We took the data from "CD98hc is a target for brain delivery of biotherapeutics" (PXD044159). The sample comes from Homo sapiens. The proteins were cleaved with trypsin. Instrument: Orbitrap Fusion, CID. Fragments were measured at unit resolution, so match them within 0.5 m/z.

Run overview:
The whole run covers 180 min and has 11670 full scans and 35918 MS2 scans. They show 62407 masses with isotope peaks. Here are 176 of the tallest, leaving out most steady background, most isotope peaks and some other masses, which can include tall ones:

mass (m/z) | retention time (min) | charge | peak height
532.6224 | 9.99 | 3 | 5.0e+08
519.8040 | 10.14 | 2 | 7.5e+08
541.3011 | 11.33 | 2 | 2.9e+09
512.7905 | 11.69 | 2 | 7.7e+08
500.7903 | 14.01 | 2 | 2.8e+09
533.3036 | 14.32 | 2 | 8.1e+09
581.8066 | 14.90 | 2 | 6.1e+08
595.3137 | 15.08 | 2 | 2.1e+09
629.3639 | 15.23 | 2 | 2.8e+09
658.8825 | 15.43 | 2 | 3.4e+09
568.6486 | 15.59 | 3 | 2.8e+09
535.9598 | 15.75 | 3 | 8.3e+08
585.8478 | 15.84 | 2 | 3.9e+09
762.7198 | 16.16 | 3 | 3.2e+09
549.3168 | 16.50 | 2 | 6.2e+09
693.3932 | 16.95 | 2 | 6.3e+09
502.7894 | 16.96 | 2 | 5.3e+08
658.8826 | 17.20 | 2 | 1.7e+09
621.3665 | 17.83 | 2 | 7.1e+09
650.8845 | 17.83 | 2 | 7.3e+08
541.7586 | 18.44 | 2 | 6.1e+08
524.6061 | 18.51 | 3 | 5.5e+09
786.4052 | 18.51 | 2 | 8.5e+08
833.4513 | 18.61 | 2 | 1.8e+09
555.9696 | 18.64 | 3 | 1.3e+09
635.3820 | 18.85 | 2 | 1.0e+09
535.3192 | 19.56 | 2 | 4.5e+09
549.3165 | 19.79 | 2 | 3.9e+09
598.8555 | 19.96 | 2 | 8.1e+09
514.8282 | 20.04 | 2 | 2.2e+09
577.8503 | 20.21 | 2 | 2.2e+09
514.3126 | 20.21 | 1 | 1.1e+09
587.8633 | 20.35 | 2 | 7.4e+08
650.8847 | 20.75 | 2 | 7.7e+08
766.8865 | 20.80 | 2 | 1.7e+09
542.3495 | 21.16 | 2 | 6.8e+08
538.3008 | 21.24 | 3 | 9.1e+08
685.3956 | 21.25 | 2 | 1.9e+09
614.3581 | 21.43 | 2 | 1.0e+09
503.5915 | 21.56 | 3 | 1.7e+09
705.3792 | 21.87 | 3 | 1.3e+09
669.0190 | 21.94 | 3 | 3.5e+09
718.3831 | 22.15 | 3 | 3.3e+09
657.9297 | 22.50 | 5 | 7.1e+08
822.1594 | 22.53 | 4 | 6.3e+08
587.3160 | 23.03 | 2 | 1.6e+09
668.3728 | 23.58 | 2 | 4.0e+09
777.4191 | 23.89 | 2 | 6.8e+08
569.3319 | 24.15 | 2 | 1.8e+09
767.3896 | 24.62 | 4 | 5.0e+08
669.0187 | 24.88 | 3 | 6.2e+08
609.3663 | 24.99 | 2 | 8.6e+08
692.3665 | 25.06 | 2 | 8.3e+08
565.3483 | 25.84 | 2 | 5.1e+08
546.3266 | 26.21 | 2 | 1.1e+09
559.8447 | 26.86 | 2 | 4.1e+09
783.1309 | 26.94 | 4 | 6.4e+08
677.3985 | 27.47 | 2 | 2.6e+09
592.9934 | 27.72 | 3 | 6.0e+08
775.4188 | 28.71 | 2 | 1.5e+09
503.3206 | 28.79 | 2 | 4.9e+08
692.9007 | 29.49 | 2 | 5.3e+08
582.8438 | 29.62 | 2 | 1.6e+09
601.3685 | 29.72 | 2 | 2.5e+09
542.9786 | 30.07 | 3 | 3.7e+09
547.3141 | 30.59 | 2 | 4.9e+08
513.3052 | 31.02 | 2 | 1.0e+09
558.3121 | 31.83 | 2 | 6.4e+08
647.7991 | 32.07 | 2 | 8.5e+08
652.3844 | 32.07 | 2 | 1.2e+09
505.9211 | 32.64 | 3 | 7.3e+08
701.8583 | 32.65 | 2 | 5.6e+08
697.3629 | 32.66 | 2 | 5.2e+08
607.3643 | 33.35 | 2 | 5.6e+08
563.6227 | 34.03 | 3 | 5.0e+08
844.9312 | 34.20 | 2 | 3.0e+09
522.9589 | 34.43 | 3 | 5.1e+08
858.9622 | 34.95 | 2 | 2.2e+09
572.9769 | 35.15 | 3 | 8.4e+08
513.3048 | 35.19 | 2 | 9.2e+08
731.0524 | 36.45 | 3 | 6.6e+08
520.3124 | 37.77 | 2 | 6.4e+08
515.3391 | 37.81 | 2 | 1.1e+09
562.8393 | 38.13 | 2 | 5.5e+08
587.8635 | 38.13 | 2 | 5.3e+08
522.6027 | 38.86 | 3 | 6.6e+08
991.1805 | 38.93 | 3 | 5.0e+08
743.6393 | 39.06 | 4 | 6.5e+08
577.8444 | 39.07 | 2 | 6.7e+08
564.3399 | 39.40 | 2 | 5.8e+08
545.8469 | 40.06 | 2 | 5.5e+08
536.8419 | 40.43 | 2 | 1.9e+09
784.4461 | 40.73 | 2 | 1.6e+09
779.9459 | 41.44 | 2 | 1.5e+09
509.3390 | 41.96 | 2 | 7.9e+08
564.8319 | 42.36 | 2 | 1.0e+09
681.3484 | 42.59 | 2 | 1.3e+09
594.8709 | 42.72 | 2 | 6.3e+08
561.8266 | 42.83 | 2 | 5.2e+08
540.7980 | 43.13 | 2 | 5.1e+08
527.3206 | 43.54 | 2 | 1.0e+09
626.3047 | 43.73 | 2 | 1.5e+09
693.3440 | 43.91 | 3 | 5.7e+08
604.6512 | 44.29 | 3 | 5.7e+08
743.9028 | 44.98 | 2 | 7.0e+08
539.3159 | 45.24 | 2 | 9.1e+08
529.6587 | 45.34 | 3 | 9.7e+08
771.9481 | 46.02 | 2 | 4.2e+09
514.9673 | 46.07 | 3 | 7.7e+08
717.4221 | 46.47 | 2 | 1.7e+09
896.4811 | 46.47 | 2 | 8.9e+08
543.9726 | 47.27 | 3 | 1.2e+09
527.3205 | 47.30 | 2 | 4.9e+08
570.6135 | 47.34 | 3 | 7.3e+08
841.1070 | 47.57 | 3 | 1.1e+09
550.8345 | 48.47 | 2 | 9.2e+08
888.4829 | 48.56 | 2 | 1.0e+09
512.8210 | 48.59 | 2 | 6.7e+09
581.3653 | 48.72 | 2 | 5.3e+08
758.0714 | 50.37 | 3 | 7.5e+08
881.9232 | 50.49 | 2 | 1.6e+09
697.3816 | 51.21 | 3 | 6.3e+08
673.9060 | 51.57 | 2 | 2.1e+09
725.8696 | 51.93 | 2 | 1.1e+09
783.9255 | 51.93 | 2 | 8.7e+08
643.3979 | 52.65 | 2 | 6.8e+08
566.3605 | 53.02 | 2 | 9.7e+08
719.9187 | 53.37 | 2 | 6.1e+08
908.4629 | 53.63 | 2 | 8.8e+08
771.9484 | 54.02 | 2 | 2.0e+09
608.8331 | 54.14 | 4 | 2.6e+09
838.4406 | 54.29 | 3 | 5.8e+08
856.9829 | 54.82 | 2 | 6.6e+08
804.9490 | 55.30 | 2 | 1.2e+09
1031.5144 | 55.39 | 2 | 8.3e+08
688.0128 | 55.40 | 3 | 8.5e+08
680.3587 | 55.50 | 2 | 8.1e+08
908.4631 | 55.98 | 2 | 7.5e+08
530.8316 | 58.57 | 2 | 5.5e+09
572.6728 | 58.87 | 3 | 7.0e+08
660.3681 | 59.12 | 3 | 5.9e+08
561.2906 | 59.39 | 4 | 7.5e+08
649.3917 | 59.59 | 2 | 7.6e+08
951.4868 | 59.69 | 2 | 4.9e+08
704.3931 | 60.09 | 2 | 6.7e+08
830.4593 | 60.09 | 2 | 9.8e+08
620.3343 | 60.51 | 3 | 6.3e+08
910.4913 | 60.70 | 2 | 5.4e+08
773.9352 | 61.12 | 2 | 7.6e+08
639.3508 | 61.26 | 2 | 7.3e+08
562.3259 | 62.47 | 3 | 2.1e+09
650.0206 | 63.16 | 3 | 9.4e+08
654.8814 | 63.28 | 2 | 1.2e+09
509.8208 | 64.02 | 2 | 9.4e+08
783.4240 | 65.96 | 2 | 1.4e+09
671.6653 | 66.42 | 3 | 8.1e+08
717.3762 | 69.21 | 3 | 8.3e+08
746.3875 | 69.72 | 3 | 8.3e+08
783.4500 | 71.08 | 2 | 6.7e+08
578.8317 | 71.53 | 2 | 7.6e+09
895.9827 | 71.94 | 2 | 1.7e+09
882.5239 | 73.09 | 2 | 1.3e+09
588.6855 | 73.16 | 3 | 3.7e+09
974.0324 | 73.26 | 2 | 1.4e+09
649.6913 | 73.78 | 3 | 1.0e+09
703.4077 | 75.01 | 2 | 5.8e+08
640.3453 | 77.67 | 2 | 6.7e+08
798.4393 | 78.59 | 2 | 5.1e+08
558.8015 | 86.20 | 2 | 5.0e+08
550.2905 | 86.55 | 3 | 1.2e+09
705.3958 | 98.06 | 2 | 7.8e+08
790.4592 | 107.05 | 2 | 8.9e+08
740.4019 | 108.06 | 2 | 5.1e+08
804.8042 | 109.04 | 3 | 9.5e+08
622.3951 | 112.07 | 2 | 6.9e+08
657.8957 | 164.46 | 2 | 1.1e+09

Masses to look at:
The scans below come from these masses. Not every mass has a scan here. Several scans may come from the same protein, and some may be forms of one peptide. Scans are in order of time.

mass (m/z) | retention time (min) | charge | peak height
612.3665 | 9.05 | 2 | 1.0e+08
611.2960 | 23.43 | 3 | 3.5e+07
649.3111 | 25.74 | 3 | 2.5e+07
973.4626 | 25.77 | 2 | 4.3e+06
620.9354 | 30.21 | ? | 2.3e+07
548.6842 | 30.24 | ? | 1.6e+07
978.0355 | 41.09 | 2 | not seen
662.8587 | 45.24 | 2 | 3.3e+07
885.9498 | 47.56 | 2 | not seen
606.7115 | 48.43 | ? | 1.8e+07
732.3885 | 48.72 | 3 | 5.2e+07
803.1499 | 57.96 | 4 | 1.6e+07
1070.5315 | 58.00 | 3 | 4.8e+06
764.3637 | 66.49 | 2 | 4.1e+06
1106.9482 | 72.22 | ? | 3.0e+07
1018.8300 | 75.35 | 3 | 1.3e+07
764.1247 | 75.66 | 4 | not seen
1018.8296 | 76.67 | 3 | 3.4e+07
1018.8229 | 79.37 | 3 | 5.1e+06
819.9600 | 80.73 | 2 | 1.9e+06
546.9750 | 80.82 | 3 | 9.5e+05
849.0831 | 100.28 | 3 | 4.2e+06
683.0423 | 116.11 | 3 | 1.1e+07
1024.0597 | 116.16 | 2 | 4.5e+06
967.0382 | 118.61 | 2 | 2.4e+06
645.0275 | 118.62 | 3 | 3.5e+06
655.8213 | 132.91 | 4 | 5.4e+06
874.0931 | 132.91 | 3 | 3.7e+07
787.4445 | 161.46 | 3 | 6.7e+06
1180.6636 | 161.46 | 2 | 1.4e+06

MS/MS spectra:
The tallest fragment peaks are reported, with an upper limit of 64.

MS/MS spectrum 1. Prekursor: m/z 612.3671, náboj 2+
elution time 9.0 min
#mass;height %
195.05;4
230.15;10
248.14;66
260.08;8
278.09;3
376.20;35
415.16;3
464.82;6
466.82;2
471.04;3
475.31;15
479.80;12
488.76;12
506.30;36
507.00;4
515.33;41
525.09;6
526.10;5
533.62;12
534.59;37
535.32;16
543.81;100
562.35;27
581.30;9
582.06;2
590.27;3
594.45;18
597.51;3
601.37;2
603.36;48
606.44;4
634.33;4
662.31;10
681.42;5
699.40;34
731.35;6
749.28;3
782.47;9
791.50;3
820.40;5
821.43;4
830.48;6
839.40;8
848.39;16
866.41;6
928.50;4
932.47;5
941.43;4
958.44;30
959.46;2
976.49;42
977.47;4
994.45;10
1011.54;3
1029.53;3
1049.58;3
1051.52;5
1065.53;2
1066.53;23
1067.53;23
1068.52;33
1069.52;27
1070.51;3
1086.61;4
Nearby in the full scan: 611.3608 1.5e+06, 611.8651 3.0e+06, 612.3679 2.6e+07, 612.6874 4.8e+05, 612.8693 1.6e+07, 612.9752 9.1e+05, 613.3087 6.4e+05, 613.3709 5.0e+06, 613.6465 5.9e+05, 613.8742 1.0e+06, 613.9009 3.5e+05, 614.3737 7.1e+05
Match: (tmt)-HGTHSVK(tmt)
Confidence: 90%
From: Tubulointerstitial nephritis antigen-like (TINAGL1, Q9GZM7)
Ions assigned: y1 at 376.20, y2 at 475.31, y3 at 562.35, y4 at 699.40, b4 at 662.31, b5 at 749.28, b6 at 848.39, y4-H2O at 681.42, y5-H2O at 782.47, y6-H2O at 839.40, b5-H2O at 731.35, b6-H2O at 830.48, a4 at 634.33, a6 at 820.40, prec-H2O²⁺ at 603.36

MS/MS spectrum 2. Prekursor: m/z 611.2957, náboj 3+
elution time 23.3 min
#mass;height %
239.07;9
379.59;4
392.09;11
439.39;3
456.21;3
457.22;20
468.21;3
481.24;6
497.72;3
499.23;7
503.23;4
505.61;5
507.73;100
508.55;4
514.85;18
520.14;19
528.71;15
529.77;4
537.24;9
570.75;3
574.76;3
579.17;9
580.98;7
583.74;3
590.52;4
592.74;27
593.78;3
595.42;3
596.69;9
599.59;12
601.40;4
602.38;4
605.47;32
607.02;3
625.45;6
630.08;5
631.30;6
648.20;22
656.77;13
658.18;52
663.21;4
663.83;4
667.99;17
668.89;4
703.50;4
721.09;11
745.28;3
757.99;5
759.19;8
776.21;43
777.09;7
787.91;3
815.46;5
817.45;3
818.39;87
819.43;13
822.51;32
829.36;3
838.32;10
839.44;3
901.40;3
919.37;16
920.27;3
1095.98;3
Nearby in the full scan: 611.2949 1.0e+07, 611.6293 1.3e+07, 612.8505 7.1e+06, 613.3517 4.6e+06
Match: (tmt)-LLSC(cam)DTHQQQGC(cam)R
Confidence: 99%
From: Tubulointerstitial nephritis antigen-like (TINAGL1, Q9GZM7)
Ions assigned: y3 at 392.09, y4 at 520.14, y5 at 648.20, y6 at 776.21, y7²⁺ at 457.22, y8²⁺ at 507.73, y12²⁺ at 745.28, b2 at 456.21, b5 at 818.39, b6 at 919.37, b7²⁺ at 528.71, b8²⁺ at 592.74, b9²⁺ at 656.77, b10²⁺ at 721.09, b12²⁺ at 829.36, b6-H2O at 901.40, prec-H2O³⁺ at 605.47, y6+i at 777.09, b5+i at 819.43, b6+i at 920.27

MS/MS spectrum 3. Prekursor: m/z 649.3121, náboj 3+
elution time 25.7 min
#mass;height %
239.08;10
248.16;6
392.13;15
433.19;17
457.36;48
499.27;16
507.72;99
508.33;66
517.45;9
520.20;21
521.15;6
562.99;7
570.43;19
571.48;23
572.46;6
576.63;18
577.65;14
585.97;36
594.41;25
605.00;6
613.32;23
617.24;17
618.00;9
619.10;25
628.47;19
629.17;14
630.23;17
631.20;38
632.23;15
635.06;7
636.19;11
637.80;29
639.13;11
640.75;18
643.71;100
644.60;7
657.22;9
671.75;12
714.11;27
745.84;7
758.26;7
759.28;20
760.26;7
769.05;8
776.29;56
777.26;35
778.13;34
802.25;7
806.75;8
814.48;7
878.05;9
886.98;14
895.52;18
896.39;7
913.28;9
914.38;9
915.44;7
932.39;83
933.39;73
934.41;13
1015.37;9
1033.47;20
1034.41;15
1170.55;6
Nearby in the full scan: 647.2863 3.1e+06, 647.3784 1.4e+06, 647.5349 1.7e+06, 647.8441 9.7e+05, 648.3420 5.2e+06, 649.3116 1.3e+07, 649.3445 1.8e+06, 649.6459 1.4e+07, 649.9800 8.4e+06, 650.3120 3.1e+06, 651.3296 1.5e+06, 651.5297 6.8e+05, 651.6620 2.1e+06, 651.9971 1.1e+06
Compared with scan 2, this peptide measures about 114.05 Da heavier. The peaks in common include scan 2's y3, y4, y6 and y8²⁺. Shifted by that mass, divided by the ion's charge: scan 2's b2 to 570.43 (b3 here), b5 to 932.39 (b6 here), b6 to 1033.47 (b7 here), b7²⁺ to 585.97 (b8²⁺ here), b9²⁺ to 714.11 (b10²⁺ here).
Match: (tmt)-NLLSC(cam)DTHQQQGC(cam)R
Confidence: 99%
From: Tubulointerstitial nephritis antigen-like (TINAGL1, Q9GZM7)
Ions assigned: y3 at 392.13, y4 at 520.20, y6 at 776.29, y7 at 913.28, y8²⁺ at 507.72, y13²⁺ at 802.25, b3 at 570.43, b6 at 932.39, b7 at 1033.47, b7²⁺ at 517.45, b8 at 1170.55, b8²⁺ at 585.97, b10²⁺ at 714.11, b12²⁺ at 806.75, y5-H2O at 630.23, y5-NH3 at 631.20, y6-H2O at 758.26, y6-NH3 at 759.28, y10-H2O²⁺ at 636.19, b9-H2O²⁺ at 640.75, b11-H2O²⁺ at 769.05, y7²⁺ or b2 at 457.36, y4+i at 521.15, y5-NH3+i at 632.23, y6-NH3+i at 760.26, y6+i at 777.26, b7+i at 1034.41

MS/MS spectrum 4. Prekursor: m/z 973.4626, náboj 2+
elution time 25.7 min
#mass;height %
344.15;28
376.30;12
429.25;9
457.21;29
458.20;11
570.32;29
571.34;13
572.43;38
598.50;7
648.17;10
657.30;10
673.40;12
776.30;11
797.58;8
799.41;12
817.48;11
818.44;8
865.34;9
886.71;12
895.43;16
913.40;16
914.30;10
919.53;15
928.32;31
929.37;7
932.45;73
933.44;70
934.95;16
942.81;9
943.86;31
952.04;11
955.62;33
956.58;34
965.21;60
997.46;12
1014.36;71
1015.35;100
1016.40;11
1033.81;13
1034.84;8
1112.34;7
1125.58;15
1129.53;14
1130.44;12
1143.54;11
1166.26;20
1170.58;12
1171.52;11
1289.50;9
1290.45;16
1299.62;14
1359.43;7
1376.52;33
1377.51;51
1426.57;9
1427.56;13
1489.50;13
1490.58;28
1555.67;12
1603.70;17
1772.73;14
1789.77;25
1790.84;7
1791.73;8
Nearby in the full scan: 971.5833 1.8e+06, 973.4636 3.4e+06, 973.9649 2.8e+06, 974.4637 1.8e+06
The same neutral mass as scan 3, in a different charge state and at about the same time. The peaks in common include that scan's b3, b6, b8, y6 and y7.
Match: (tmt)-NLLSC(cam)DTHQQQGC(cam)R
Confidence: 99%
From: Tubulointerstitial nephritis antigen-like (TINAGL1, Q9GZM7)
Ions assigned: y5 at 648.17, y6 at 776.30, y7 at 913.40, y8 at 1014.36, y9 at 1129.53, y10 at 1289.50, y11 at 1376.52, y12 at 1489.50, b1 at 344.15, b2 at 457.21, b3 at 570.32, b4 at 657.30, b5 at 817.48, b6 at 932.45, b8 at 1170.58, b10 at 1426.57, y8-NH3 at 997.46, y9-NH3 at 1112.34, y11-NH3 at 1359.43, b5-H2O at 799.41, a2 at 429.25, prec-NH3²⁺ at 965.21, b2+i at 458.20, b3+i at 571.34, y7+i at 914.30, y9+i at 1130.44, b8+i at 1171.52

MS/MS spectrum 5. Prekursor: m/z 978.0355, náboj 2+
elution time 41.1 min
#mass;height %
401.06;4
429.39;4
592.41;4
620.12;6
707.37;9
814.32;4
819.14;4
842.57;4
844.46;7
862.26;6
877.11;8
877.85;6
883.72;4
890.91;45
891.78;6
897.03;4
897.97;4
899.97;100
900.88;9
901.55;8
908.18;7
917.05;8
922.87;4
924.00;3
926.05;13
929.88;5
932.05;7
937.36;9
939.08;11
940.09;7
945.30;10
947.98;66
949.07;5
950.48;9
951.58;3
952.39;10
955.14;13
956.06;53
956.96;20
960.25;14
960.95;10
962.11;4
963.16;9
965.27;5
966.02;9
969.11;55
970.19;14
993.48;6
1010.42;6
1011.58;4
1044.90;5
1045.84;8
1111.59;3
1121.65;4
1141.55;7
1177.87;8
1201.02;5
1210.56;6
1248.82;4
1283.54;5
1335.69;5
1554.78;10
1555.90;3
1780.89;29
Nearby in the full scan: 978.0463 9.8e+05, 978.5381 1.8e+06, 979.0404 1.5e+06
Match: (tmt)-GGIYSHTPVSLGRPER
Confidence: 90%
From: Tubulointerstitial nephritis antigen-like (TINAGL1, Q9GZM7)
Ions assigned: y3 at 401.06, y7 at 814.32, y9 at 1010.42, y10 at 1111.59, y11 at 1248.82, y12 at 1335.69, b4 at 620.12, b5 at 707.37, b6 at 844.46, b7 at 945.30, b9 at 1141.55, b13 at 1554.78, b15 at 1780.89, b15²⁺ at 890.91, y9-NH3 at 993.48, b10-H2O at 1210.56, a3 at 429.39, a4 at 592.41, prec-H2O²⁺ at 969.11, y9+i at 1011.58, b13+i at 1555.90

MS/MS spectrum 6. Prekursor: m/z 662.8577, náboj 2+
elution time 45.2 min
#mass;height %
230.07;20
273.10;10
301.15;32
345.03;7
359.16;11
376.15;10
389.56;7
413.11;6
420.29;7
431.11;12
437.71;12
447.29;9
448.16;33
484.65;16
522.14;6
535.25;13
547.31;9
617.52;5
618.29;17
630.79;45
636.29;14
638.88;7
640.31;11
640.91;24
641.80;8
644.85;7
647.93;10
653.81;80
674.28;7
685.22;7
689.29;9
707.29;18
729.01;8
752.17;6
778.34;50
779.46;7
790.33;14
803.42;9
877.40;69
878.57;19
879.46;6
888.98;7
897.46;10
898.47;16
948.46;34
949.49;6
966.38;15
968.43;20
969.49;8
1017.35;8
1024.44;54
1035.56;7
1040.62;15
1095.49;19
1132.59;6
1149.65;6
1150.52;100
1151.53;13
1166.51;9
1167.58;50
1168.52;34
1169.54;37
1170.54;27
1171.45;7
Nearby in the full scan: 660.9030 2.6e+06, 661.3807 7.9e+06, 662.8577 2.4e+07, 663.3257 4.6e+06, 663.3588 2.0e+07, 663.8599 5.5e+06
Match: (tmt)-AFSTAAVASDR
Confidence: 99%
From: Tubulointerstitial nephritis antigen-like (TINAGL1, Q9GZM7)
Ions assigned: y4 at 448.16, y5 at 547.31, y7 at 689.29, y7²⁺ at 345.03, y8 at 790.33, y9 at 877.40, y10 at 1024.44, b1 at 301.15, b3 at 535.25, b4 at 636.29, b5 at 707.29, b6 at 778.34, b8 at 948.46, b9 at 1035.56, b10 at 1150.52, y3-H2O at 359.16, y4-NH3 at 431.11, b9-H2O at 1017.35, b10-H2O at 1132.59, a2 at 420.29, a1 or y2-NH3 at 273.10, y6 or b4-H2O at 618.29, prec-H2O²⁺ at 653.81, b6+i at 779.46, y9+i at 878.57, b8+i at 949.49, b10+i at 1151.53

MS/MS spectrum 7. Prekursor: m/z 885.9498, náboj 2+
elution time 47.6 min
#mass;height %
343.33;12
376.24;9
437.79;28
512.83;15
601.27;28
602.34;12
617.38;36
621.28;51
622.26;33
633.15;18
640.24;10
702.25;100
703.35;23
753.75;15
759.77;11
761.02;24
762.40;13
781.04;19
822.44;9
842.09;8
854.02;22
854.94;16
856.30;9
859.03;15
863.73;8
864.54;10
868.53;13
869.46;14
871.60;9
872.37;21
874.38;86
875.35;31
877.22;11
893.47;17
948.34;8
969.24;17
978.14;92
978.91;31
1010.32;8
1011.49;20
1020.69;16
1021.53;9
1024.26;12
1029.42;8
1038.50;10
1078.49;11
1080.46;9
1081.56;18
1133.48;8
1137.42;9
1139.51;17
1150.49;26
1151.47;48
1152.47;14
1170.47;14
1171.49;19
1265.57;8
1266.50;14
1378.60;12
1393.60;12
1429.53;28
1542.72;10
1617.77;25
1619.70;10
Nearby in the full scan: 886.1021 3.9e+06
Match: (tmt)-IYDC(cam)TQC(cam)PQK(tmt)
Confidence: 99%
From: Zinc finger protein 521 (ZNF521, Q96K83)
Ions assigned: y1 at 376.24, y3 at 601.27, y7 at 1150.49, y8 at 1265.57, y8²⁺ at 633.15, b3 at 621.28, b6 at 1010.32, b7 at 1170.47, y5-NH3 at 872.37, y7-NH3 at 1133.48, y3+i at 602.34

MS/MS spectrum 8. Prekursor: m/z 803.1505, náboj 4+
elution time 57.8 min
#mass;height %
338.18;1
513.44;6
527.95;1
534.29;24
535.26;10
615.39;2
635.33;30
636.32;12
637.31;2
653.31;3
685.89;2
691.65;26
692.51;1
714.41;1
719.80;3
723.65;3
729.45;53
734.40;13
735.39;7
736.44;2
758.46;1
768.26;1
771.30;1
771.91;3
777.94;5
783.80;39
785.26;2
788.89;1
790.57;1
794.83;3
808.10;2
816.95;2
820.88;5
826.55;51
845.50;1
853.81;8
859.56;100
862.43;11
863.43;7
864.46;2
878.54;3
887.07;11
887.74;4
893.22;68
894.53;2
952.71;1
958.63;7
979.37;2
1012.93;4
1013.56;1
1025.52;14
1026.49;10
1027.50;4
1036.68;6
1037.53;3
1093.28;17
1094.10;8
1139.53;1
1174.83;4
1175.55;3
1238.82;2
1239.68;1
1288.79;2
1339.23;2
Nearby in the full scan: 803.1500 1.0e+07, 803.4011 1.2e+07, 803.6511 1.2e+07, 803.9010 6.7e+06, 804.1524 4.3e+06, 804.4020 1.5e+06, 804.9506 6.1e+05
Match: (tmt)-RQATAHC(cam)PNSYVNNNDIYQVTPVYR
Confidence: 99%
From: Tubulointerstitial nephritis antigen-like (TINAGL1, Q9GZM7)
Ions assigned: y4 at 534.29, y5 at 635.33, y6 at 734.40, y7 at 862.43, y8 at 1025.52, y8²⁺ at 513.44, b6 at 894.53, b16³⁺ at 691.65, b17²⁺ at 1093.28, b18²⁺ at 1174.83, b18³⁺ at 783.80, b19²⁺ at 1238.82, b20³⁺ at 859.56, b21³⁺ at 893.22, a5 or b17³⁺ at 729.45, b21-H2O³⁺ or b21-NH3³⁺ at 887.07, y4+i at 535.26, y5+i at 636.32, y6+i at 735.39, y7+i at 863.43, y8+i at 1026.49

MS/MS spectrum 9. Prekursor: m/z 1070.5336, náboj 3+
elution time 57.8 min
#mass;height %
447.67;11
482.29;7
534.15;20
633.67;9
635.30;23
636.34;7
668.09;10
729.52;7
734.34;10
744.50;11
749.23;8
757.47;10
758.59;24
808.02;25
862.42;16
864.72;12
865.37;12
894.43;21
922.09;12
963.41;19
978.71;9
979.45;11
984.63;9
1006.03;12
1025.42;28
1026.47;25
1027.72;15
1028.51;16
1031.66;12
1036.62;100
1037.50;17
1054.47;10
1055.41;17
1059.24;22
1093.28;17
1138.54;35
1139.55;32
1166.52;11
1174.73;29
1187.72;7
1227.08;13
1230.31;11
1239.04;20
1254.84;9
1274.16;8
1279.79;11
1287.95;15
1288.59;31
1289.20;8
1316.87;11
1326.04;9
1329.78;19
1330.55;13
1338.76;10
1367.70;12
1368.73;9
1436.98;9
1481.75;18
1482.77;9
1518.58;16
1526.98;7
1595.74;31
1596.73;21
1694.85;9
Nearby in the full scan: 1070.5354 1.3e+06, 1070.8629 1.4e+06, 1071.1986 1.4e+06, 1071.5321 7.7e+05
The same neutral mass as scan 8, in a different charge state and at about the same time. Shared peaks include scan 8's b17²⁺, b18²⁺, b19²⁺, y4, y5, y6, y7 and y8.
Match: (tmt)-RQATAHC(cam)PNSYVNNNDIYQVTPVYR
Confidence: 99%
From: Tubulointerstitial nephritis antigen-like (TINAGL1, Q9GZM7)
Ions assigned: y4 at 534.15, y5 at 635.30, y6 at 734.34, y7 at 862.42, y8 at 1025.42, y9 at 1138.54, y11 at 1367.70, y12 at 1481.75, y13 at 1595.74, y14 at 1694.85, y20²⁺ at 1227.08, b5 at 757.47, b6 at 894.43, b6²⁺ at 447.67, b7 at 1054.47, b11²⁺ at 758.59, b12²⁺ at 808.02, b13²⁺ at 864.72, b14²⁺ at 922.09, b15²⁺ at 979.45, b16²⁺ at 1036.62, b17²⁺ at 1093.28, b18²⁺ at 1174.73, b19²⁺ at 1239.04, b20²⁺ at 1288.59, b21²⁺ at 1338.76, b23²⁺ at 1436.98, b24²⁺ at 1518.58, b21-H2O²⁺ at 1329.78, y5+i at 636.34, y9+i at 1139.55, y11+i at 1368.73, y12+i at 1482.77

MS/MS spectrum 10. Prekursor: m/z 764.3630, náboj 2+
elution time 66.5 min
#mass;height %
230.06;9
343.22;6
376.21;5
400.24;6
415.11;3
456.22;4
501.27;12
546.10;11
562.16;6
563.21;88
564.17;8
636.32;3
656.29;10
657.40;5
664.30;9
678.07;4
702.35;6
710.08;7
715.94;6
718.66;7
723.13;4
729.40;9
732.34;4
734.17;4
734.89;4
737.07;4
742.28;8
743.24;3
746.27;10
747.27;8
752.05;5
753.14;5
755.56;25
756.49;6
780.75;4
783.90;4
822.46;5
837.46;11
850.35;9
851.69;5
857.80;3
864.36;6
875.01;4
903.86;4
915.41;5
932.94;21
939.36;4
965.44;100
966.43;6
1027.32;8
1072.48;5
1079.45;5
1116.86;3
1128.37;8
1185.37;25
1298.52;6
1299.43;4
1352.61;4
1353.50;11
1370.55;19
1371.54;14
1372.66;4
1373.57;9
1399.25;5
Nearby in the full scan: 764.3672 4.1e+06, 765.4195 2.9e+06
Match: (tmt)-LGTYWDNC(cam)NR
Confidence: 99%
From: Tubulointerstitial nephritis antigen-like (TINAGL1, Q9GZM7)
Ions assigned: y4 at 563.21, y6 at 864.36, y7 at 1027.32, y8 at 1128.37, y9 at 1185.37, b1 at 343.22, b2 at 400.24, b3 at 501.27, b4 at 664.30, b5 at 850.35, b6 at 965.44, b7 at 1079.45, b9 at 1353.50, y4-NH3 at 546.10, a4 at 636.32, a5 at 822.46, prec-H2O²⁺ at 755.56, y4+i at 564.17, b6+i at 966.43

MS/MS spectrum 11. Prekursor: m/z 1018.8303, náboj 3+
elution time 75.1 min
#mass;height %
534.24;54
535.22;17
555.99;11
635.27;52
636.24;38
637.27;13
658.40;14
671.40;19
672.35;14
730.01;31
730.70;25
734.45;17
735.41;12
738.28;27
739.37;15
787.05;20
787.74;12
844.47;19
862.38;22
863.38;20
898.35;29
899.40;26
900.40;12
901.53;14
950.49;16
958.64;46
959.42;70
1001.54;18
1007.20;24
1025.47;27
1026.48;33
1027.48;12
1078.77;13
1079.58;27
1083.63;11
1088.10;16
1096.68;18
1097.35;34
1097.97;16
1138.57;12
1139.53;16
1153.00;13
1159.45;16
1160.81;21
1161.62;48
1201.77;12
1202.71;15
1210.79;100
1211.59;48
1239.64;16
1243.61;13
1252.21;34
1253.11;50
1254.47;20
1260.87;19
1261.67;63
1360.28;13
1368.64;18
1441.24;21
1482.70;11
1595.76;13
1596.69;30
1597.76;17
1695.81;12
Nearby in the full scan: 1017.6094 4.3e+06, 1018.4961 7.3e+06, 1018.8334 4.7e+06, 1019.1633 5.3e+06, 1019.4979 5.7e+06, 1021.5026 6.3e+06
Match: (tmt)-QATAHC(cam)PNSYVNNN(deam)DIYQVTPVYR
Confidence: 35%
Could also be: (tmt)-QATAHC(cam)PNSYVNN(deam)NDIYQVTPVYR (15%); (tmt)-QATAHC(cam)PNSYVNNNDIYQ(deam)VTPVYR (15%); (tmt)-Q(deam)ATAHC(cam)PNSYVNNNDIYQVTPVYR (5%); something else (30%)
From: Tubulointerstitial nephritis antigen-like (TINAGL1, Q9GZM7), if the peptide is right
Ions assigned, assuming the first: y4 at 534.24, y5 at 635.27, y6 at 734.45, y7 at 862.38, y8 at 1025.47, y9 at 1138.57, y11 at 1368.64, y12 at 1482.70, y13 at 1596.69, y14 at 1695.81, y19²⁺ at 1159.45, b5 at 738.28, b6 at 898.35, b11²⁺ at 730.01, b12²⁺ at 787.05, b14²⁺ at 901.53, b15²⁺ at 959.42, b17²⁺ at 1097.35, b18²⁺ at 1160.81, b19²⁺ at 1210.79, b20²⁺ at 1260.87, b17-H2O²⁺ at 1088.10, b20-H2O²⁺ at 1252.21, y4+i at 535.22, b5+i at 739.37, y13+i at 1597.76

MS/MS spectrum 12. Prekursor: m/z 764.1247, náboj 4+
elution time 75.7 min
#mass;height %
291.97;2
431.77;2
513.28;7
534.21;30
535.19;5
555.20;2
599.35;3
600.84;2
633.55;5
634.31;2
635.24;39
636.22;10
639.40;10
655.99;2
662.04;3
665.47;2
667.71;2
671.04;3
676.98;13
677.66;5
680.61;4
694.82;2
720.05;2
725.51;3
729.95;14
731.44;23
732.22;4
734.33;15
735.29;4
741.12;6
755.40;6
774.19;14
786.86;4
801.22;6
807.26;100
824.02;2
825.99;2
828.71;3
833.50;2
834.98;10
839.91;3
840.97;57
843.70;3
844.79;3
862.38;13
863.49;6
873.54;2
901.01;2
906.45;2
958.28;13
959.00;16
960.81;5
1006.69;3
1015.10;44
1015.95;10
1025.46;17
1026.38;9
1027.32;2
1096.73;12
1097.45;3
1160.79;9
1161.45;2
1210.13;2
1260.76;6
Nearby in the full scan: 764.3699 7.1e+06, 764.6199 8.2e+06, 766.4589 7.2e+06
Against scan 8, the neutral mass is about 156.10 Da lighter. Shared peaks include that scan's y4, y5, y6, y7 and y8. Shifted by that mass, divided by the ion's charge: scan 8's b17²⁺ to 1015.10 (b16²⁺ here), b18²⁺ to 1096.73 (b17²⁺ here), b19²⁺ to 1160.79 (b18²⁺ here).
Match: (tmt)-QATAHC(cam)PNSYVNNNDIYQVTPVYR
Confidence: 99%
From: Tubulointerstitial nephritis antigen-like (TINAGL1, Q9GZM7)
Ions assigned: y4 at 534.21, y5 at 635.24, y6 at 734.33, y7 at 862.38, y8 at 1025.46, b11²⁺ at 729.95, b12²⁺ at 786.86, b14²⁺ at 901.01, b15²⁺ at 958.28, b16²⁺ at 1015.10, b17²⁺ at 1096.73, b18²⁺ at 1160.79, b19²⁺ at 1210.13, b20²⁺ at 1260.76, b13-H2O²⁺ at 834.98, y4+i at 535.19, y5+i at 636.22, y6+i at 735.29, y7+i at 863.49, y8+i at 1026.38

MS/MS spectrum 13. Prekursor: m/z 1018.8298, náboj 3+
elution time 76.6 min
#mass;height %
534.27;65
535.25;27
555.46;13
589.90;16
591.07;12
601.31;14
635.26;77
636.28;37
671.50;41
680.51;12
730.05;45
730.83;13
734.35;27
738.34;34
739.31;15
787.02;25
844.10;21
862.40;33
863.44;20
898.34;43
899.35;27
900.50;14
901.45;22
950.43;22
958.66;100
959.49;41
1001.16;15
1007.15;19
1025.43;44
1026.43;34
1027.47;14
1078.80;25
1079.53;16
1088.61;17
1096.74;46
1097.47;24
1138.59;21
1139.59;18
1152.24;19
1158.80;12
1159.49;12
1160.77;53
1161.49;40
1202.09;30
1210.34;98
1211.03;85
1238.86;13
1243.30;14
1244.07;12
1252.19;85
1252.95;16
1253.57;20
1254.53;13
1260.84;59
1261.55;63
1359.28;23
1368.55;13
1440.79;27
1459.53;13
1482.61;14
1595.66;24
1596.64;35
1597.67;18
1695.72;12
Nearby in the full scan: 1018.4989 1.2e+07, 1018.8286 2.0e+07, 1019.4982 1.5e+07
Relative to scan 12, this peptide measures about 1.00 Da heavier. Shared peaks include scan 12's b17²⁺, b18²⁺, b19²⁺, y4, y5, y6, y7 and y8.
Match: (tmt)-QATAHC(cam)PNSYVNNN(deam)DIYQVTPVYR
Confidence: 55%
Could also be: (tmt)-QATAHC(cam)PNSYVNNNDIYQVTPVYR via the M+1 peak (15%); (tmt)-QATAHC(cam)PNSYVNNNDIYQ(deam)VTPVYR (10%); (tmt)-QATAHC(cam)PNSYVNN(deam)NDIYQVTPVYR (5%); something else (15%)
From: Tubulointerstitial nephritis antigen-like (TINAGL1, Q9GZM7)
Ions assigned, assuming the first: y4 at 534.27, y5 at 635.26, y6 at 734.35, y7 at 862.40, y8 at 1025.43, y9 at 1138.59, y10 at 1253.57, y11 at 1368.55, y12 at 1482.61, y13 at 1596.64, y14 at 1695.72, y18²⁺ at 1078.80, y19²⁺ at 1159.49, b4 at 601.31, b5 at 738.34, b6 at 898.34, b8²⁺ at 555.46, b10²⁺ at 680.51, b11²⁺ at 730.05, b12²⁺ at 787.02, b13²⁺ at 844.10, b14²⁺ at 901.45, b15²⁺ at 958.66, b17²⁺ at 1096.74, b18²⁺ at 1160.77, b19²⁺ at 1210.34, b20²⁺ at 1261.55, b22²⁺ at 1359.28, b23²⁺ at 1440.79, b20-H2O²⁺ at 1252.19, y4+i at 535.25, y5+i at 636.28, b5+i at 739.31, y7+i at 863.44, b6+i at 899.35, y8+i at 1026.43, y9+i at 1139.59, y10+i at 1254.53, y13+i at 1597.67

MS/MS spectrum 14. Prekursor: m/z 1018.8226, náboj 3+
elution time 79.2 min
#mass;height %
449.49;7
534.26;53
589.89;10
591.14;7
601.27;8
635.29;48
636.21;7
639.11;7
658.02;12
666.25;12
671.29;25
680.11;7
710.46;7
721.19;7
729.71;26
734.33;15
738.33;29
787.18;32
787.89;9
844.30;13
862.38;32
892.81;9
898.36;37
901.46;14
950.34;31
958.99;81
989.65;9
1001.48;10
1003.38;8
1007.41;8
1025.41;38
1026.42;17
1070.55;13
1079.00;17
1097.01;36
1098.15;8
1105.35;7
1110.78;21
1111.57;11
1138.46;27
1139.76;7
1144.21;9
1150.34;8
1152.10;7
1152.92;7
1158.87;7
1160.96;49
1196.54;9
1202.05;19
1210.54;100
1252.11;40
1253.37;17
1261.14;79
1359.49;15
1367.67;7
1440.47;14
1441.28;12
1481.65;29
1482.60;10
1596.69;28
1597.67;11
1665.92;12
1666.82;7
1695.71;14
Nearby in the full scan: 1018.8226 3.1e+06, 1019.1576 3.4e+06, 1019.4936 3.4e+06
Compared with scan 12, the neutral mass is about 0.98 Da heavier. Recurring here: scan 12's b18²⁺, b19²⁺, b20²⁺, y4, y5, y6, y7 and y8.
Match: (tmt)-QATAHC(cam)PNSYVN(deam)NNDIYQVTPVYR
Confidence: 70%
Could also be: (tmt)-QATAHC(cam)PNSYVNN(deam)NDIYQVTPVYR (25%)
From: Tubulointerstitial nephritis antigen-like (TINAGL1, Q9GZM7)
Ions assigned, assuming the first: y4 at 534.26, y5 at 635.29, y6 at 734.33, y7 at 862.38, y8 at 1025.41, y9 at 1138.46, y11 at 1367.67, y12 at 1481.65, y13 at 1596.69, y14 at 1695.71, y18²⁺ at 1079.00, y19²⁺ at 1158.87, b4 at 601.27, b5 at 738.33, b6 at 898.36, b9 at 1196.54, b10 at 1359.49, b10²⁺ at 680.11, b11²⁺ at 729.71, b12²⁺ at 787.18, b14²⁺ at 901.46, b15²⁺ at 958.99, b17²⁺ at 1097.01, b18²⁺ at 1160.96, b19²⁺ at 1210.54, b20²⁺ at 1261.14, y8-H2O at 1007.41, b18-H2O²⁺ at 1152.10, b20-H2O²⁺ at 1252.11, b13²⁺ or y7-H2O at 844.30, b14-NH3²⁺ or b14-H2O²⁺ at 892.81, b15-H2O²⁺ or b15-NH3²⁺ at 950.34, b19-NH3²⁺ or b19-H2O²⁺ at 1202.05, b23²⁺ or b11-H2O at 1440.47, y5+i at 636.21, y8+i at 1026.42, y12+i at 1482.60, y13+i at 1597.67

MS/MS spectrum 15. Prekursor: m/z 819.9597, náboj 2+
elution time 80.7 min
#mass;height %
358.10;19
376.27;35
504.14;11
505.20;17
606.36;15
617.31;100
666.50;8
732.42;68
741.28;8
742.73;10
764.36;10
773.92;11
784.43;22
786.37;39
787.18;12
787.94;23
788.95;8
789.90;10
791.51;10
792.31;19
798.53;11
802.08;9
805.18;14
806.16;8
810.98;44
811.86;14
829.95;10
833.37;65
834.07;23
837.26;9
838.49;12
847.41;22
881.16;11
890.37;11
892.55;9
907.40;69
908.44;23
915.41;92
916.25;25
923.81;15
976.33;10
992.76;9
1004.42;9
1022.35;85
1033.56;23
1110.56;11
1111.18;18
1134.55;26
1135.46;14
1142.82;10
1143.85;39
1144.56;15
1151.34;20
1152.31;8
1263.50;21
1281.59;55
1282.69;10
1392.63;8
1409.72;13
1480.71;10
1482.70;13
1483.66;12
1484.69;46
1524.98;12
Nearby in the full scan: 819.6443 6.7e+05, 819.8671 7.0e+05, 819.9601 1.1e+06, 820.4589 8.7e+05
Match: (tmt)-QFTSVDDLQK(tmt)
Confidence: 99%
From: Zinc finger protein 521 (ZNF521, Q96K83)
Ions assigned: y1 at 376.27, y2 at 504.14, y3 at 617.31, y4 at 732.42, y5 at 847.41, y7 at 1033.56, y8 at 1134.55, y9 at 1281.59, b1 at 358.10, b2 at 505.20, b3 at 606.36, b5 at 792.31, b6 at 907.40, b7 at 1022.35, b9 at 1263.50, b6-NH3 at 890.37, b7-H2O at 1004.42, a5 at 764.36, prec-H2O²⁺ at 810.98, b6+i at 908.44, y9+i at 1282.69

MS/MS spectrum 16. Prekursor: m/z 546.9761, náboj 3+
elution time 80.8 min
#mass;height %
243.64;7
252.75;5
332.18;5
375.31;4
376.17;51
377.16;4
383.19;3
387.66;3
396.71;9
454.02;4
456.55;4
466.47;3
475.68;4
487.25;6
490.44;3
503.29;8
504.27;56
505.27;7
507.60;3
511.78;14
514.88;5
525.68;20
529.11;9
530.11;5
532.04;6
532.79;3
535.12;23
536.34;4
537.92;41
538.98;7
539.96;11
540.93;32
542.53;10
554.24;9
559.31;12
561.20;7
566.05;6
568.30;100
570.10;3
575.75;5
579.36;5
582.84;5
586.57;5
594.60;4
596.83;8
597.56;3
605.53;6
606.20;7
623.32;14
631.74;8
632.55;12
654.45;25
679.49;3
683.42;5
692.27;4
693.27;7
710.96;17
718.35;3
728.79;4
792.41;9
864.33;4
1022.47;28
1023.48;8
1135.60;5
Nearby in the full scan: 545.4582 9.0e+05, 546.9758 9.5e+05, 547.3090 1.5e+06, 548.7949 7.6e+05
Same neutral mass as scan 15, at another charge and at about the same time. Recurring here: that scan's b3, b5, b7, y1 and y2.
Match: (tmt)-QFTSVDDLQK(tmt)
Confidence: 99%
From: Zinc finger protein 521 (ZNF521, Q96K83)
Ions assigned: y1 at 376.17, y2 at 504.27, b3 at 606.20, b4 at 693.27, b5 at 792.41, b5²⁺ at 396.71, b7 at 1022.47, b7²⁺ at 511.78, b8 at 1135.60, b5-H2O²⁺ at 387.66, b9-H2O²⁺ at 623.32, b8²⁺ or y8²⁺ at 568.30, b9²⁺ or y9-H2O²⁺ at 632.55, prec-H2O³⁺ at 540.93, y1+i at 377.16, b7+i at 1023.48

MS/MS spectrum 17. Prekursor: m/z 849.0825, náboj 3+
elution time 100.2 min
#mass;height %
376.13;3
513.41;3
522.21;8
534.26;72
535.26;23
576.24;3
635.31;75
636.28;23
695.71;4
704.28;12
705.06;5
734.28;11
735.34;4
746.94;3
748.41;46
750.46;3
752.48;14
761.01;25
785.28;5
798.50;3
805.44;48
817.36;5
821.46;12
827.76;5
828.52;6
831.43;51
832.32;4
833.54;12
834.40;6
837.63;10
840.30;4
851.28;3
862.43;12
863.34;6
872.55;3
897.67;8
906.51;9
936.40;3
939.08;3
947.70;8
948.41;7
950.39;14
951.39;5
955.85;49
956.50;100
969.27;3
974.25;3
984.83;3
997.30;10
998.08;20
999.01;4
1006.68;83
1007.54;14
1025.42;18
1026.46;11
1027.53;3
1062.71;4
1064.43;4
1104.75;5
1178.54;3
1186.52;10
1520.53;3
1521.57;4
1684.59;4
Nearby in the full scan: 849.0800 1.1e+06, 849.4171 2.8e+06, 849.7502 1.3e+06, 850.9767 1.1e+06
Compared with scan 12, the neutral mass is about 508.24 Da lighter. Recurring here: scan 12's y4, y5, y6, y7 and y8. Moved by the same mass, divided by the ion's charge: scan 12's b15²⁺ to 704.28 (b10²⁺ here), b16²⁺ to 761.01 (b11²⁺ here), b18²⁺ to 906.51 (b13²⁺ here), b19²⁺ to 955.85 (b14²⁺ here), b20²⁺ to 1006.68 (b15²⁺ here).
Match: (tmt)-C(cam)PNSYVNNNDIYQVTPVYR
Confidence: 99%
From: Tubulointerstitial nephritis antigen-like (TINAGL1, Q9GZM7)
Ions assigned: y4 at 534.26, y5 at 635.31, y6 at 734.28, y7 at 862.43, y8 at 1025.42, y8²⁺ at 513.41, y13²⁺ at 798.50, b5 at 851.28, b6 at 950.39, b7 at 1064.43, b8 at 1178.54, b10²⁺ at 704.28, b11 at 1520.53, b11²⁺ at 761.01, b13²⁺ at 906.51, b14²⁺ at 955.85, b15²⁺ at 1006.68, b18²⁺ at 1186.52, b12-H2O²⁺ at 833.54, b15-H2O²⁺ at 997.30, y4+i at 535.26, y5+i at 636.28, y6+i at 735.34, y7+i at 863.34, b6+i at 951.39, y8+i at 1026.46, b11+i at 1521.57

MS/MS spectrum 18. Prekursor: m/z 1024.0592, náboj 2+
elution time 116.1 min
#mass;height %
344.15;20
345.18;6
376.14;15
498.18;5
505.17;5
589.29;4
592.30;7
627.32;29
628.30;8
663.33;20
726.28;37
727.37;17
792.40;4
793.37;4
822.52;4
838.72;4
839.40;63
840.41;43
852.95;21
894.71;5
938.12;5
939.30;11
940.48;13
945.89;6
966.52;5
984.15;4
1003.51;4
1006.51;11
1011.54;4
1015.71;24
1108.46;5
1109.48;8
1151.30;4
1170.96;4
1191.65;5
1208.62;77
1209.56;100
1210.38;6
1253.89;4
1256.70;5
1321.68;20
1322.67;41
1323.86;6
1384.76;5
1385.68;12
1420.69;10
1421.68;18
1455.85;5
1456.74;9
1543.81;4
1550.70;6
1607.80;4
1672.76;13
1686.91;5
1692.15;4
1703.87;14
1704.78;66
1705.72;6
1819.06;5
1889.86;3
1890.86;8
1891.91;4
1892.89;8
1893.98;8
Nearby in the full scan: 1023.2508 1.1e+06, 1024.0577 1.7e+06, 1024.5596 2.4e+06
Match: (tmt)-NPGEVLPTAFEASEK(tmt)
Confidence: 99%
From: Tubulointerstitial nephritis antigen-like (TINAGL1, Q9GZM7)
Ions assigned: y1 at 376.14, y2 at 505.17, y3 at 592.30, y4 at 663.33, y5 at 792.40, y6 at 939.30, y9 at 1208.62, y10 at 1321.68, y11 at 1420.69, y14 at 1703.87, y14²⁺ at 852.95, b1 at 344.15, b3 at 498.18, b4 at 627.32, b5 at 726.28, b6 at 839.40, b9 at 1108.46, b11 at 1384.76, b12 at 1455.85, y9-NH3 at 1191.65, y14-NH3 at 1686.91, b6-NH3 at 822.52, b4+i at 628.30, b5+i at 727.37, b6+i at 840.41

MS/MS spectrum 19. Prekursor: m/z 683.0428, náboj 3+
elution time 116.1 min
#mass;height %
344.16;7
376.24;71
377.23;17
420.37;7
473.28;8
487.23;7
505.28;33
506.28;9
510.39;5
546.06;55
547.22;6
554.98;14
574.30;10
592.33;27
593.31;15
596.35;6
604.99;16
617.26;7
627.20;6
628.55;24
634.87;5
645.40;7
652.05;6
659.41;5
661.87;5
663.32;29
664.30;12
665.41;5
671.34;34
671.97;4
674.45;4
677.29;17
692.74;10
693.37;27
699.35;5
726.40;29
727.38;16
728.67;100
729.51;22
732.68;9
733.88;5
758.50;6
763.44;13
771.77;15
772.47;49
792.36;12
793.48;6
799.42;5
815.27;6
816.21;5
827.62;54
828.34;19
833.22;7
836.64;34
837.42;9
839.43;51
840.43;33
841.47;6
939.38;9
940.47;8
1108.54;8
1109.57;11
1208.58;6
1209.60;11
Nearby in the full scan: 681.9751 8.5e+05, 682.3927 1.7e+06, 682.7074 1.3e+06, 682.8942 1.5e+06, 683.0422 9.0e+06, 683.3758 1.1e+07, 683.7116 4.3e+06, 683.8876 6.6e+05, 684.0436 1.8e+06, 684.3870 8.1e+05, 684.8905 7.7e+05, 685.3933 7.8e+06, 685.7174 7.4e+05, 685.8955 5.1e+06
The same neutral mass as scan 18, in a different charge state and at about the same time. The peaks in common include that scan's b9, y1, y2, y3, y4, y5, y6 and y9.
Match: (tmt)-NPGEVLPTAFEASEK(tmt)
Confidence: 99%
From: Tubulointerstitial nephritis antigen-like (TINAGL1, Q9GZM7)
Ions assigned: y1 at 376.24, y2 at 505.28, y3 at 592.33, y4 at 663.32, y5 at 792.36, y6 at 939.38, y9 at 1208.58, y9²⁺ at 604.99, b1 at 344.16, b4 at 627.20, b5 at 726.40, b6 at 839.43, b9 at 1108.54, b9²⁺ at 554.98, b10²⁺ at 628.55, b11²⁺ at 693.37, b12²⁺ at 728.67, b13²⁺ at 771.77, b14²⁺ at 836.64, y2-H2O at 487.23, y3-H2O at 574.30, y4-H2O at 645.40, b8-H2O²⁺ at 510.39, b9-H2O²⁺ at 546.06, b14-H2O²⁺ at 827.62, prec-H2O³⁺ at 677.29, y1+i at 377.23, y2+i at 506.28, y4+i at 664.30, b5+i at 727.38, y5+i at 793.48, b6+i at 840.43

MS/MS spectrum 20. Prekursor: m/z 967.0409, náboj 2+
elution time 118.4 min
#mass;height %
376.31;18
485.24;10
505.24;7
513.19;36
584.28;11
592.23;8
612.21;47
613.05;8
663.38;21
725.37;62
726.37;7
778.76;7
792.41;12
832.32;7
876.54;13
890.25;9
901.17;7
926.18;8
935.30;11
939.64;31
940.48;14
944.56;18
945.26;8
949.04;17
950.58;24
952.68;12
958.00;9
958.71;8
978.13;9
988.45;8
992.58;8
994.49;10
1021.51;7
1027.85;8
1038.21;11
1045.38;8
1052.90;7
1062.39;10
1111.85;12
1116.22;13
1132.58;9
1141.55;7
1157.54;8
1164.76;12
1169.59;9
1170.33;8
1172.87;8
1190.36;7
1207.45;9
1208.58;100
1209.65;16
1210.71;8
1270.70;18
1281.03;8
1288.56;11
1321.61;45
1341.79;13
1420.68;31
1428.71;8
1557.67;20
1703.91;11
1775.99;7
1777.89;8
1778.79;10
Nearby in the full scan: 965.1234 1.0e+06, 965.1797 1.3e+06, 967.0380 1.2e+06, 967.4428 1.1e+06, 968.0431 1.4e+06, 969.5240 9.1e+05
Compared with scan 18, the neutral mass is about 114.04 Da lighter. Shared peaks include scan 18's y2, y3, y4, y5, y6, y9, y10 and y11. Moved by the same mass: scan 18's b4 to 513.19 (b3 here), b5 to 612.21 (b4 here), b6 to 725.37 (b5 here), b9 to 994.49 (b8 here), b11 to 1270.70 (b10 here).
Match: (tmt)-PGEVLPTAFEASEK(tmt)
Confidence: 99%
From: Tubulointerstitial nephritis antigen-like (TINAGL1, Q9GZM7)
Ions assigned: y1 at 376.31, y2 at 505.24, y3 at 592.23, y4 at 663.38, y5 at 792.41, y6 at 939.64, y9 at 1208.58, y10 at 1321.61, y11 at 1420.68, b3 at 513.19, b4 at 612.21, b5 at 725.37, b8 at 994.49, b9 at 1141.55, b10 at 1270.70, b11 at 1341.79, b12 at 1428.71, b13 at 1557.67, y7-H2O at 992.58, a3 at 485.24, a4 at 584.28, prec-H2O²⁺ at 958.00, b4+i at 613.05, b5+i at 726.37, y6+i at 940.48, y9+i at 1209.65

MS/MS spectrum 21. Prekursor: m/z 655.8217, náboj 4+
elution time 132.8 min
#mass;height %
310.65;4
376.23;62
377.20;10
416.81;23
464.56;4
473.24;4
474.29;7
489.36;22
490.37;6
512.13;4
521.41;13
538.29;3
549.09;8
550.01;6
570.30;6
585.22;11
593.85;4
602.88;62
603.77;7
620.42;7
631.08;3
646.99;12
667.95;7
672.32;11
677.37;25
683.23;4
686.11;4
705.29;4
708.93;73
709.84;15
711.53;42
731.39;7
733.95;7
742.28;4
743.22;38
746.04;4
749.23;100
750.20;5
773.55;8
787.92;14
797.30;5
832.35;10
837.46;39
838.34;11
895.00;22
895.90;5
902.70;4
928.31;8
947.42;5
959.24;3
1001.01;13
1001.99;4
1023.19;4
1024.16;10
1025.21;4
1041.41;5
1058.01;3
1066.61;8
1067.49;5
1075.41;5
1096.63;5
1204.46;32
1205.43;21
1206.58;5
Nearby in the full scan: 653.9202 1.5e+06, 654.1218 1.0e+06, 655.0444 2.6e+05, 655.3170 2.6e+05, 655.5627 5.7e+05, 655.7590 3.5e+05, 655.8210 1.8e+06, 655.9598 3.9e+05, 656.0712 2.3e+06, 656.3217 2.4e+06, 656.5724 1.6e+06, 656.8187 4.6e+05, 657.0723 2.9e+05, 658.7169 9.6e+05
Match: (tmt)-QWQC(cam)DQEPC(cam)LVDPDMIK(tmt)
Confidence: 99%
From: Tubulointerstitial nephritis antigen-like (TINAGL1, Q9GZM7)
Ions assigned: y1 at 376.23, y2 at 489.36, y3 at 620.42, y3²⁺ at 310.65, y10²⁺ at 708.93, y11²⁺ at 773.55, b3 at 672.32, b6 at 1075.41, b7 at 1204.46, b7²⁺ at 602.88, b9²⁺ at 731.39, b10²⁺ at 787.92, b14²⁺ at 1001.01, b15²⁺ at 1066.61, y5²⁺ or b4²⁺ at 416.81, b4 or y5 at 832.35, b11²⁺ or y12²⁺ at 837.46, b12²⁺ or y13²⁺ at 895.00, y1+i at 377.20, y2+i at 490.37, b7+i at 1205.43

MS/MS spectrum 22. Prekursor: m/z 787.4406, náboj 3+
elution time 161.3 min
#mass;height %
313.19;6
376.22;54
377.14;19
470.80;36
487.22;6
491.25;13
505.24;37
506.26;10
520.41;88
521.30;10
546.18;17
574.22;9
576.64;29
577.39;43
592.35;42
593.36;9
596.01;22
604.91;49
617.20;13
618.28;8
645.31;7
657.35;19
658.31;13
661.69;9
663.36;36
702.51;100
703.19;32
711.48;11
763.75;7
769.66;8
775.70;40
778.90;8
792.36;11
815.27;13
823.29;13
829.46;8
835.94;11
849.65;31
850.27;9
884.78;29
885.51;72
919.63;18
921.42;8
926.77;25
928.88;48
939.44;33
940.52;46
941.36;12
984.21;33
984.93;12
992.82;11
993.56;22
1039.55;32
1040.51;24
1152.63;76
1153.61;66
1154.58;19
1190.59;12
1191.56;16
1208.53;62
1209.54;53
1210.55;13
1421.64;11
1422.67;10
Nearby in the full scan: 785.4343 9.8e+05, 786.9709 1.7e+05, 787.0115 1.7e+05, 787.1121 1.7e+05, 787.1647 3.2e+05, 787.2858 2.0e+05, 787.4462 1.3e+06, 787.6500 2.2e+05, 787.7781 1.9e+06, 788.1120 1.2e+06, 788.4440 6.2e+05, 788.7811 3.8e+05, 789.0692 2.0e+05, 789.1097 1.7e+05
Against scan 19, the neutral mass is about 313.19 Da heavier. Recurring here: that scan's y1, y2, y3, y4, y5, y6, y9 and y9²⁺. Shifted by that mass: that scan's b1 to 657.35 (b4 here), b4 to 940.52 (b7 here), b5 to 1039.55 (b8 here), b6 to 1152.63 (b9 here), b9 to 1421.64 (b12 here).
Match: (tmt)-TVLNPGEVLPTAFEASEK(tmt)
Confidence: 99%
From: Tubulointerstitial nephritis antigen-like (TINAGL1, Q9GZM7)
Ions assigned: y1 at 376.22, y2 at 505.24, y3 at 592.35, y4 at 663.36, y5 at 792.36, y6 at 939.44, y9 at 1208.53, y9²⁺ at 604.91, y10²⁺ at 661.69, y12²⁺ at 775.70, b4 at 657.35, b7 at 940.52, b8 at 1039.55, b8²⁺ at 520.41, b9 at 1152.63, b12 at 1421.64, b12²⁺ at 711.48, b14²⁺ at 849.65, b16²⁺ at 928.88, y2-H2O at 487.22, y3-H2O at 574.22, y4-H2O at 645.31, y6-H2O at 921.42, y9-H2O at 1190.59, y9-NH3 at 1191.56, y9-H2O²⁺ at 596.01, b16-H2O²⁺ at 919.63, b17-H2O²⁺ at 984.21, y1+i at 377.14, y2+i at 506.26, y3+i at 593.36, b7+i at 941.36, b8+i at 1040.51, b9+i at 1153.61, y9+i at 1209.54, b12+i at 1422.67

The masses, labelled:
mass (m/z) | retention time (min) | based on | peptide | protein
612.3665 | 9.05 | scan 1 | (tmt)-HGTHSVK(tmt) | TINAGL1
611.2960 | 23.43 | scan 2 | (tmt)-LLSC(cam)DTHQQQGC(cam)R | TINAGL1
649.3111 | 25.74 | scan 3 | (tmt)-NLLSC(cam)DTHQQQGC(cam)R | TINAGL1
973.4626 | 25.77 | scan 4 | (tmt)-NLLSC(cam)DTHQQQGC(cam)R | TINAGL1
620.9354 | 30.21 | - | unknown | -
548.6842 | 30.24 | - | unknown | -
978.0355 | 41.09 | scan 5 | (tmt)-GGIYSHTPVSLGRPER | TINAGL1
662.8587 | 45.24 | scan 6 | (tmt)-AFSTAAVASDR | TINAGL1
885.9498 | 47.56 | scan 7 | (tmt)-IYDC(cam)TQC(cam)PQK(tmt) | ZNF521
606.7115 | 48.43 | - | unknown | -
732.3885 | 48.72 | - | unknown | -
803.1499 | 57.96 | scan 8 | (tmt)-RQATAHC(cam)PNSYVNNNDIYQVTPVYR | TINAGL1
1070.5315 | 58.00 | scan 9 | (tmt)-RQATAHC(cam)PNSYVNNNDIYQVTPVYR | TINAGL1
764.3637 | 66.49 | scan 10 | (tmt)-LGTYWDNC(cam)NR | TINAGL1
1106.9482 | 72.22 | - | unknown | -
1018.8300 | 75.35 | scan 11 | (tmt)-QATAHC(cam)PNSYVNNN(deam)DIYQVTPVYR (only a guess) | TINAGL1, if the peptide is right
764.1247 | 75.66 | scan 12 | (tmt)-QATAHC(cam)PNSYVNNNDIYQVTPVYR | TINAGL1
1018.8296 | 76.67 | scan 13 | (tmt)-QATAHC(cam)PNSYVNNN(deam)DIYQVTPVYR (modification uncertain) | TINAGL1
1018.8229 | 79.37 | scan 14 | (tmt)-QATAHC(cam)PNSYVN(deam)NNDIYQVTPVYR (site uncertain) | TINAGL1
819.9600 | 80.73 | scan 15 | (tmt)-QFTSVDDLQK(tmt) | ZNF521
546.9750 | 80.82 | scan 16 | (tmt)-QFTSVDDLQK(tmt) | ZNF521
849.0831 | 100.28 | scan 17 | (tmt)-C(cam)PNSYVNNNDIYQVTPVYR | TINAGL1
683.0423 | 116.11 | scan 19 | (tmt)-NPGEVLPTAFEASEK(tmt) | TINAGL1
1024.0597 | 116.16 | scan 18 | (tmt)-NPGEVLPTAFEASEK(tmt) | TINAGL1
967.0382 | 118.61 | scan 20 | (tmt)-PGEVLPTAFEASEK(tmt) | TINAGL1
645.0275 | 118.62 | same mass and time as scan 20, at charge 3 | (tmt)-PGEVLPTAFEASEK(tmt) | TINAGL1
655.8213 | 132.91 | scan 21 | (tmt)-QWQC(cam)DQEPC(cam)LVDPDMIK(tmt) | TINAGL1
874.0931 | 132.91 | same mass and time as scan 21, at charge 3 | (tmt)-QWQC(cam)DQEPC(cam)LVDPDMIK(tmt) | TINAGL1
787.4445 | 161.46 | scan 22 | (tmt)-TVLNPGEVLPTAFEASEK(tmt) | TINAGL1
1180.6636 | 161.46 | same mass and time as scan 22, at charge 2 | (tmt)-TVLNPGEVLPTAFEASEK(tmt) | TINAGL1

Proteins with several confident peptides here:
- Scans 1, 2, 3, 4, 5, 6, 8, 9, 10, 12, 13, 14, 17, 18, 19, 20, 21 and 22: 13 peptides of Tubulointerstitial nephritis antigen-like (TINAGL1, Q9GZM7). These scans cover residues 115-124, 132-148, 195-212, 231-241, 258-271, 321-345, 378-393 and 397-403 of its 467 residues. Scan 11 may belong here too.
- Scans 7, 15 and 16: 2 peptides of Zinc finger protein 521 (ZNF521, Q96K83). These scans cover residues 702-711 and 1285-1294 of its 1311 residues.